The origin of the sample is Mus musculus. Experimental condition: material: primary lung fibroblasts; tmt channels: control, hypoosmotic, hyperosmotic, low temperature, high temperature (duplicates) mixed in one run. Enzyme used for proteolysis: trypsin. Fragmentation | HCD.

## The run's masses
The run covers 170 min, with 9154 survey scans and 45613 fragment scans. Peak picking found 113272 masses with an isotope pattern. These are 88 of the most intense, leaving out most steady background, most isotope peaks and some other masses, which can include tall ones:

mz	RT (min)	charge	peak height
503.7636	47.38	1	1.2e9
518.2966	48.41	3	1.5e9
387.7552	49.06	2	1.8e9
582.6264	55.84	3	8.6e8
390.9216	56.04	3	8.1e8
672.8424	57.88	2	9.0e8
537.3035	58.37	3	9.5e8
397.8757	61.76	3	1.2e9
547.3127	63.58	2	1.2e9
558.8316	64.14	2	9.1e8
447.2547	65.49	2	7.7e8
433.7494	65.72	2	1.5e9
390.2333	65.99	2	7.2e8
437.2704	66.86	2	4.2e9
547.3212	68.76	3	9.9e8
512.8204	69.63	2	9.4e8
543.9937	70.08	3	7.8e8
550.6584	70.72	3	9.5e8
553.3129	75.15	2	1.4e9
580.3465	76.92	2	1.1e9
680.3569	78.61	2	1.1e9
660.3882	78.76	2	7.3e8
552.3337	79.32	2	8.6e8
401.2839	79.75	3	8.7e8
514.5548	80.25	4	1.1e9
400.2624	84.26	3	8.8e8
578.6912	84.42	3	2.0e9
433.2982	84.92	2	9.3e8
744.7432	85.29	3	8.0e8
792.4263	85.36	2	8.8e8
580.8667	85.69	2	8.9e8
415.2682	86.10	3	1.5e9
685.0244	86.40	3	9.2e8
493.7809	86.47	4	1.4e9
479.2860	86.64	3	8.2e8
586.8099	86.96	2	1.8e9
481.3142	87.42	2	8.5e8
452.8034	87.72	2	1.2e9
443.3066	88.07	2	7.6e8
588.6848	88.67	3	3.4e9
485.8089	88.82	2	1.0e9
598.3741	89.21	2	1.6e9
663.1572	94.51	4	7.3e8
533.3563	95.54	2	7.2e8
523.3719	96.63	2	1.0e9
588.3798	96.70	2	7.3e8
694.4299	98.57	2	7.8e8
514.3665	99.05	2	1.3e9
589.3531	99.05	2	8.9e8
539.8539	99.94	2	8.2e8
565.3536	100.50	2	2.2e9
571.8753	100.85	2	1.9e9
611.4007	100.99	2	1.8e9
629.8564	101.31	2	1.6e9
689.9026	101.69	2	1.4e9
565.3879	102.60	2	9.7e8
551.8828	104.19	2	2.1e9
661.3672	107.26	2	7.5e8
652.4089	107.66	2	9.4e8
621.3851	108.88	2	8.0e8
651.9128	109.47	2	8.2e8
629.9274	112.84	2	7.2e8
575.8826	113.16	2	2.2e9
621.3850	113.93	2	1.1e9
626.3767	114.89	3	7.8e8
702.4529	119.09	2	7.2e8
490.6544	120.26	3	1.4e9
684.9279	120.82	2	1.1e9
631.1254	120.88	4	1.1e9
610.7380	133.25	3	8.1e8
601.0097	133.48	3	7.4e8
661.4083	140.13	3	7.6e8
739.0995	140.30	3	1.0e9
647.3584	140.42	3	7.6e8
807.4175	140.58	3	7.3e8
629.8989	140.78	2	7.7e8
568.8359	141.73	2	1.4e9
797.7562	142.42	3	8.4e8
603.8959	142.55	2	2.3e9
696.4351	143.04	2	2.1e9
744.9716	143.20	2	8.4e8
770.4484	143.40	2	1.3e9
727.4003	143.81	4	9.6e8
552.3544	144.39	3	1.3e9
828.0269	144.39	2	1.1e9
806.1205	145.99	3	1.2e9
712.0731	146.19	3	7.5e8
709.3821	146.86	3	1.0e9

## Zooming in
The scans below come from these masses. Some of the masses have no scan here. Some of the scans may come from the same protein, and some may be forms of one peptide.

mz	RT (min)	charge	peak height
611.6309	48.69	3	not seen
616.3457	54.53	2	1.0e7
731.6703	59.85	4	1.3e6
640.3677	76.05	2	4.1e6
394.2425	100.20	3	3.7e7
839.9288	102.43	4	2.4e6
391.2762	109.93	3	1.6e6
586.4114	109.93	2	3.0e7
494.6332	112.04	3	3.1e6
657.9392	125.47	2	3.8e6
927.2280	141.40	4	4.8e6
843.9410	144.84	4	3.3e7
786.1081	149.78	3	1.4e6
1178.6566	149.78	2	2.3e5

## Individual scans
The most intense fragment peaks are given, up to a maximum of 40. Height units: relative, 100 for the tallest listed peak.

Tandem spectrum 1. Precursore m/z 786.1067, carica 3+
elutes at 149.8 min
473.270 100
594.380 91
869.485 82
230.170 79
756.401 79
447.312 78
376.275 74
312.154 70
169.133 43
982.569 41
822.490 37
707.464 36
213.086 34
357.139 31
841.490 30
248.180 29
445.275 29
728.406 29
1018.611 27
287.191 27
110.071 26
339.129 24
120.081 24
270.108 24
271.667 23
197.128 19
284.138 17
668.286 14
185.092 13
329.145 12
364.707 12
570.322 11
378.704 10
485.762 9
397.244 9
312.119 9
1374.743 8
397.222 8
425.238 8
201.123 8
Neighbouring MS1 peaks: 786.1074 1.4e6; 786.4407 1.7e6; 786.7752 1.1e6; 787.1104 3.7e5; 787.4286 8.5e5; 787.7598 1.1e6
First choice: [TMT6plex]-GWPWLLPDGSPVDIFAK[TMT6plex] (near certain)
Source protein: Parafibromin (Cdc73, Q8JZM7)
Peak labels: {"y1": 376.275, "y2": 447.312, "y3": 594.380, "y4": 707.464, "y5": 822.490, "y7": 1018.611, "y11": 1374.743, "b1": 287.191, "b2": 473.270, "b3": 570.322, "b4": 756.401, "b5": 869.485, "b6": 982.569, "a2": 445.275, "a4": 728.406, "a5": 841.490, "internal PV-28": 169.133, "internal SP": 185.092, "internal PV": 197.128, "internal PD": 213.086, "internal PDG": 270.108, "internal WP": 284.138, "internal PVD": 312.154, "internal PDGS": 357.139, "internal PWL": 397.222, "internal PVDI": 425.238, "Imm-F": 120.081, "cleaved tag": 230.170}

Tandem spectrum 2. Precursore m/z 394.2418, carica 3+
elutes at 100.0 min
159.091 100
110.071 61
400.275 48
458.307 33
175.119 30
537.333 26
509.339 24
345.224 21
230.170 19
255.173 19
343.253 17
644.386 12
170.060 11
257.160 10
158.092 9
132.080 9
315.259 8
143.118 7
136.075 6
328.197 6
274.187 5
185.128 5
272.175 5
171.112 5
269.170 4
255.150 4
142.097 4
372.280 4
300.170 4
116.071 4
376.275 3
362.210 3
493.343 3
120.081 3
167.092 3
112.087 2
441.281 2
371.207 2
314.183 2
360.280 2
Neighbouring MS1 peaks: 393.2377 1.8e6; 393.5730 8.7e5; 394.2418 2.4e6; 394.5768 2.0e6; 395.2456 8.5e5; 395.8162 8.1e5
First choice: [TMT6plex]-LGHWLAVR (near certain)
Source protein: Tight junction protein 2 (Tjp2, Q9Z0U1)
Peak labels: {"y1": 175.119, "y2": 274.187, "y3": 345.224, "y4": 458.307, "y5": 644.386, "b1": 343.253, "b2": 400.275, "b3": 537.333, "b3^2+": 269.170, "b4^2+": 362.210, "y1-17": 158.092, "y2-17": 257.160, "y3-17": 328.197, "y4-17": 441.281, "y5-17^2+": 314.183, "a1": 315.259, "a2": 372.280, "a3": 509.339, "internal AV-28": 143.118, "internal AV": 171.112, "internal LA": 185.128, "internal WL-28": 272.175, "internal WL": 300.170, "internal WLA": 371.207, "Imm-H": 110.071, "Imm-R-17": 112.087, "Imm-W": 159.091, "cleaved tag": 230.170}

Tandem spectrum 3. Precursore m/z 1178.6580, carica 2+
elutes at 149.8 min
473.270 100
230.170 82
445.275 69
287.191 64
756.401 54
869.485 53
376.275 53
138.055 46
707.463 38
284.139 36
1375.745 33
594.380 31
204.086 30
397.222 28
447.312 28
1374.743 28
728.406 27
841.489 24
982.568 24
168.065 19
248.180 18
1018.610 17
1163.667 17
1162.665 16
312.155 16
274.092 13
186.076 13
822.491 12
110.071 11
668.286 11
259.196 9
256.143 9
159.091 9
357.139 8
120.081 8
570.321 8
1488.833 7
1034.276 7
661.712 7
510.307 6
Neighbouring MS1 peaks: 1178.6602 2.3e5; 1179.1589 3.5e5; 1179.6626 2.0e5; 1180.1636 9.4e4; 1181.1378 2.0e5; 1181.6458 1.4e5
Same neutral mass as scan 1, in a different charge state and at about the same time. Shared peaks include scan 1's b6, y1, y2, y3, y4, y5, y7 and y11.
First choice: [TMT6plex]-GWPWLLPDGSPVDIFAK[TMT6plex] (near certain)
Source protein: Parafibromin (Cdc73, Q8JZM7)
Peak labels: {"y1": 376.275, "y2": 447.312, "y3": 594.380, "y4": 707.463, "y5": 822.491, "y7": 1018.610, "y9": 1162.665, "y11": 1374.743, "b1": 287.191, "b2": 473.270, "b3": 570.321, "b4": 756.401, "b5": 869.485, "b6": 982.568, "a1": 259.196, "a2": 445.275, "a4": 728.406, "a5": 841.489, "internal WP-28": 256.143, "internal WP": 284.139, "internal PVD": 312.155, "internal PDGS": 357.139, "internal PWL": 397.222, "internal PWLL": 510.307, "Imm-F": 120.081, "Imm-W": 159.091, "cleaved tag": 230.170, "y9 M+1": 1163.667, "y11 M+1": 1375.745}

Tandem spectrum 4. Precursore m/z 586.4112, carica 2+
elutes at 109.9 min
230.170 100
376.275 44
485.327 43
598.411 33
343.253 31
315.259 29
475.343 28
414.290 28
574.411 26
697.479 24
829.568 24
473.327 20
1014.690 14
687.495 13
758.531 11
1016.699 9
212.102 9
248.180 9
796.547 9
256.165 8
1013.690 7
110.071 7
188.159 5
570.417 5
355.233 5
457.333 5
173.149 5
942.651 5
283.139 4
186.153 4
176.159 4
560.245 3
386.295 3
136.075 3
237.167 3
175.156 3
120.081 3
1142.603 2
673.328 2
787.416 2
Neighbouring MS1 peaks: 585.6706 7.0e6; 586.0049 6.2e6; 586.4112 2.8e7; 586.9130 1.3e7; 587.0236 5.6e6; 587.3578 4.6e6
First choice: [TMT6plex]-IAAIVVK[TMT6plex] (near certain)
Source protein: Tight junction protein 2 (Tjp2, Q9Z0U1)
Peak labels: {"y1": 376.275, "y2": 475.343, "y3": 574.411, "y4": 687.495, "y5": 758.531, "y6": 829.568, "b1": 343.253, "b2": 414.290, "b3": 485.327, "b4": 598.411, "b5": 697.479, "b6": 796.547, "a1": 315.259, "a2": 386.295, "a3": 457.333, "a4": 570.417, "internal AAI": 256.165, "internal AAIV": 355.233, "cleaved tag": 230.170}

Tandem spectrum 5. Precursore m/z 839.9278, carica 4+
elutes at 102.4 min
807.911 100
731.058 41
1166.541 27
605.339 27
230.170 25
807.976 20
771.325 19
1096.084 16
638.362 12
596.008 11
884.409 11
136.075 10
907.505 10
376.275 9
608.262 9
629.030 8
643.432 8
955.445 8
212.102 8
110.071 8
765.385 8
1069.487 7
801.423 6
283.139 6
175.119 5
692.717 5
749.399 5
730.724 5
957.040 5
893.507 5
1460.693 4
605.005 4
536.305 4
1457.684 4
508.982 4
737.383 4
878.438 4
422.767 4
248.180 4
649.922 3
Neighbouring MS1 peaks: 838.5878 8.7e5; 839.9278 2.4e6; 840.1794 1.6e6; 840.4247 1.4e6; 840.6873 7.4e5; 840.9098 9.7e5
First choice: [TMT6plex]-EAGK[TMT6plex]PK[TMT6plex]PEC[Carbamidomethyl]EVYDPNALYC[Carbamidomethyl]IC[Carbamidomethyl]R (near certain)
Source protein: Death-inducer obliterator 1 (Dido1, Q8C9B9)
Peak labels: {"y1": 175.119, "y4": 608.262, "y5": 771.325, "y6": 884.409, "y7": 955.445, "y8": 1069.487, "y9": 1166.541, "b4^2+": 422.767, "b6^2+": 649.922, "b8^3+": 508.982, "b10^2+": 907.505, "b10^3+": 605.339, "b11^2+": 957.040, "b11^3+": 638.362, "b12^3+": 692.717, "b13^2+": 1096.084, "b13^3+": 731.058, "b15^3+": 801.423, "internal PN": 212.102, "internal PNA": 283.139, "Imm-Y": 136.075, "cleaved tag": 230.170}

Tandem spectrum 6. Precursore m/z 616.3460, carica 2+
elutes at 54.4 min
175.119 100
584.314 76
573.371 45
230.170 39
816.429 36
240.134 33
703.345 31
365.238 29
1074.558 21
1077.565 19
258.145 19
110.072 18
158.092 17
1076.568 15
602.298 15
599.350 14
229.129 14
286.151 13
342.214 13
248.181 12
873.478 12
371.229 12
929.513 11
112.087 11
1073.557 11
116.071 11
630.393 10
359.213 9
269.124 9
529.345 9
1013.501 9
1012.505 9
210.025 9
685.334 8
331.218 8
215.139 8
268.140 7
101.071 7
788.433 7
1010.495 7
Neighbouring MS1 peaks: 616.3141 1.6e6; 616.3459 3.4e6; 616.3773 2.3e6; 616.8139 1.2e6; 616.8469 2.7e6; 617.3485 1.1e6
First choice: [TMT6plex]-ENETLIQR (near certain)
Source protein: Parafibromin (Cdc73, Q8JZM7)
Peak labels: {"y1": 175.119, "y4": 529.345, "y5": 630.393, "y7": 873.478, "b1": 359.213, "b3": 602.298, "b4": 703.345, "b5": 816.429, "b6": 929.513, "y1-17": 158.092, "y2-17": 286.151, "b4-18": 685.334, "a1": 331.218, "a5": 788.433, "Imm-Q": 101.071, "Imm-R-17": 112.087, "cleaved tag": 230.170}

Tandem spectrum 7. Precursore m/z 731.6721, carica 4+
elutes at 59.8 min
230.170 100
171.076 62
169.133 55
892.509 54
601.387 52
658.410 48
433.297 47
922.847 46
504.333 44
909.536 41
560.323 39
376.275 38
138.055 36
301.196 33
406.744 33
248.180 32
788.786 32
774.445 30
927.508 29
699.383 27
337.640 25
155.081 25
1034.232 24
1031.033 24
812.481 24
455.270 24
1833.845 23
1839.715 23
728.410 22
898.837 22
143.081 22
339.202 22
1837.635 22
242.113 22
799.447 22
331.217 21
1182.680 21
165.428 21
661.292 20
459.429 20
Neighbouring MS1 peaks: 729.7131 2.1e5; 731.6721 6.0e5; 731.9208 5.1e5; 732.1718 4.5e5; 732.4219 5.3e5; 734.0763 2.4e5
First choice: [TMT6plex]-TQTPAAQPVPRPVSQARPPPNQK[TMT6plex] (very likely); [TMT6plex]-TQTPAAQPVPRPVSQARPPNPQK[TMT6plex] (long shot)
Source protein: Parafibromin (Cdc73, Q8JZM7)
Peak labels (top candidate): {"y1": 376.275, "y2": 504.333, "y5": 812.481, "y5^2+": 406.744, "y6": 909.536, "y6^2+": 455.270, "y12^2+": 774.445, "y20^2+": 1182.680, "y20^3+": 788.786, "b1": 331.217, "b3": 560.323, "b5": 728.410, "b6": 799.447, "b7": 927.508, "y6-17": 892.509, "cleaved tag": 230.170}

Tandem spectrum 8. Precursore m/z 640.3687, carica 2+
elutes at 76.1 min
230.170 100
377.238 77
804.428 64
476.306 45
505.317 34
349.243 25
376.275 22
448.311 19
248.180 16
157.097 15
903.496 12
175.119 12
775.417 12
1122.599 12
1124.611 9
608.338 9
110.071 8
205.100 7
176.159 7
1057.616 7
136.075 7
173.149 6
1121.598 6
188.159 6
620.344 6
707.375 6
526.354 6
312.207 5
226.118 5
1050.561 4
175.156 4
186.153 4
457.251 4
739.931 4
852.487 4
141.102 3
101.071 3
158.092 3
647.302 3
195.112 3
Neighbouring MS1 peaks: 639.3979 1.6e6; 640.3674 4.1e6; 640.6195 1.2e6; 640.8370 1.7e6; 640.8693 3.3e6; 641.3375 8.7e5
First choice: [TMT6plex]-FVPSDEK[TMT6plex] (near certain)
Source protein: Parafibromin (Cdc73, Q8JZM7)
Peak labels: {"y1": 376.275, "y2": 505.317, "y3": 620.344, "y4": 707.375, "y5": 804.428, "y6": 903.496, "b1": 377.238, "b2": 476.306, "b5": 775.417, "a1": 349.243, "a2": 448.311, "cleaved tag": 230.170}

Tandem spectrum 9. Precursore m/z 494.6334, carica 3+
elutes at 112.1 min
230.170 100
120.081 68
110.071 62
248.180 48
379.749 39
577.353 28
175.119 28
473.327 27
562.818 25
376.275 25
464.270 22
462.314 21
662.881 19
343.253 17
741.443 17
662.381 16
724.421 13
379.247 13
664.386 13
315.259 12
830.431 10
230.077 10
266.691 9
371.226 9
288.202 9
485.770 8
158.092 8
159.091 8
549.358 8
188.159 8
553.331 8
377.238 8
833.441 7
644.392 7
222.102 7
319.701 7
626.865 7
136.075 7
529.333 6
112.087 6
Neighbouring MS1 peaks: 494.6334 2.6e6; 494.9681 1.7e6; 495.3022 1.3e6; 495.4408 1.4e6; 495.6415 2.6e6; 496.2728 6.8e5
First choice: [TMT6plex]-FSLFPERK[TMT6plex] (near certain)
Source protein: Integrin alpha-6 (Itga6, Q61739)
Peak labels: {"y1": 376.275, "y2^2+": 266.691, "y7^2+": 553.331, "b1": 377.238, "b2": 464.270, "b3": 577.353, "b4": 724.421, "y3-17": 644.392, "y4-17": 741.443, "y4-17^2+": 371.226, "a3": 549.358, "Imm-R-17": 112.087, "Imm-F": 120.081, "cleaved tag": 230.170}

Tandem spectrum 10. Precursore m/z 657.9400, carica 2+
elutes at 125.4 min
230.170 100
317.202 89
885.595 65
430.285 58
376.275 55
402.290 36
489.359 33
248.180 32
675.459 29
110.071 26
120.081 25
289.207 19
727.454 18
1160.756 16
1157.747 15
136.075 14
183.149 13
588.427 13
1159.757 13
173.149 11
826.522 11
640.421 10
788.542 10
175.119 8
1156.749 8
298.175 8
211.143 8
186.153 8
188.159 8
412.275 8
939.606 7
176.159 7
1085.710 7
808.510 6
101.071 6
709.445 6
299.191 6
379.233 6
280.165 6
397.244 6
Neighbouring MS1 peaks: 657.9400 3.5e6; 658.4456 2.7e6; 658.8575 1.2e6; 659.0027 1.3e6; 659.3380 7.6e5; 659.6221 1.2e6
First choice: [TMT6plex]-SLPLSVLK[TMT6plex] (near certain)
Source protein: Nucleolar MIF4G domain-containing protein 1 (Nom1, Q3UFM5)
Peak labels: {"y1": 376.275, "y2": 489.359, "y3": 588.427, "y4": 675.459, "y5": 788.542, "y6": 885.595, "b1": 317.202, "b2": 430.285, "b4": 640.421, "b5": 727.454, "b6": 826.522, "b7": 939.606, "b2-18": 412.275, "b5-18": 709.445, "b6-18": 808.510, "a1": 289.207, "a2": 402.290, "internal LP-28": 183.149, "internal LP": 211.143, "internal PLS-18": 280.165, "internal PLS": 298.175, "internal PLSV": 397.244, "cleaved tag": 230.170}

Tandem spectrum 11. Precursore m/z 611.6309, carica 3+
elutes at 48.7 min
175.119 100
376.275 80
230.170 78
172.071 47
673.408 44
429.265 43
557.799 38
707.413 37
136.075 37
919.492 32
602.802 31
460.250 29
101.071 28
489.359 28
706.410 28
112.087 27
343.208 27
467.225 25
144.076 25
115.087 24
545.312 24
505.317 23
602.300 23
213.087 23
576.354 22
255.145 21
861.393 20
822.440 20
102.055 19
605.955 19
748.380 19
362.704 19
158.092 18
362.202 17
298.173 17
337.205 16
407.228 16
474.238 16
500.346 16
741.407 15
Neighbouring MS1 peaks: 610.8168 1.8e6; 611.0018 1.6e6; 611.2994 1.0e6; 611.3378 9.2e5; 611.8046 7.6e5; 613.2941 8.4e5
First choice: [TMT6plex]-SIDRDYDRDYER isolated at M+1 (long shot)
Source protein: Tight junction protein 2 (Tjp2, Q9Z0U1), if the peptide is right
Peak labels: {"y1": 175.119, "y3": 467.225, "b3": 545.312, "y1-17": 158.092, "Imm-E": 102.055, "Imm-R-17": 112.087, "Imm-Y": 136.075, "cleaved tag": 230.170}

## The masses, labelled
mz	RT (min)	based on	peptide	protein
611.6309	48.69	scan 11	[TMT6plex]-SIDRDYDRDYER isolated at M+1 (only a guess)	Tjp2, if the peptide is right
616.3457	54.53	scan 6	[TMT6plex]-ENETLIQR	Cdc73
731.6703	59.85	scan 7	[TMT6plex]-TQTPAAQPVPRPVSQARPPPNQK[TMT6plex]	Cdc73
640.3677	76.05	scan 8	[TMT6plex]-FVPSDEK[TMT6plex]	Cdc73
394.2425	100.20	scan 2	[TMT6plex]-LGHWLAVR	Tjp2
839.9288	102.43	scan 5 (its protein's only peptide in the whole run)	[TMT6plex]-EAGK[TMT6plex]PK[TMT6plex]PEC[Carbamidomethyl]EVYDPNALYC[Carbamidomethyl]IC[Carbamidomethyl]R	Dido1 (rests on one peptide)
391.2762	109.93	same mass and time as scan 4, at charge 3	[TMT6plex]-IAAIVVK[TMT6plex]	Tjp2
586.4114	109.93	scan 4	[TMT6plex]-IAAIVVK[TMT6plex]	Tjp2
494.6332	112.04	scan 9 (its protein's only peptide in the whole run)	[TMT6plex]-FSLFPERK[TMT6plex]	Itga6 (rests on one peptide)
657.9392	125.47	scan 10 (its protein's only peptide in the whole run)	[TMT6plex]-SLPLSVLK[TMT6plex]	Nom1 (rests on one peptide)
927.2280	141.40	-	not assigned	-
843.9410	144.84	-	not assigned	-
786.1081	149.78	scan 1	[TMT6plex]-GWPWLLPDGSPVDIFAK[TMT6plex]	Cdc73
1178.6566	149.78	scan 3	[TMT6plex]-GWPWLLPDGSPVDIFAK[TMT6plex]	Cdc73

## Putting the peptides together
- Scans 1, 3, 6, 7 and 8: 4 peptides of Parafibromin (Cdc73, Q8JZM7). These scans cover residues 332-354, 386-392, 400-407 and 456-472 of its 531 residues.
- Scans 2 and 4: 2 peptides of Tight junction protein 2 (Tjp2, Q9Z0U1). These scans cover residues 88-94 and 622-629 of its 1167 residues. Scan 11 may belong here too.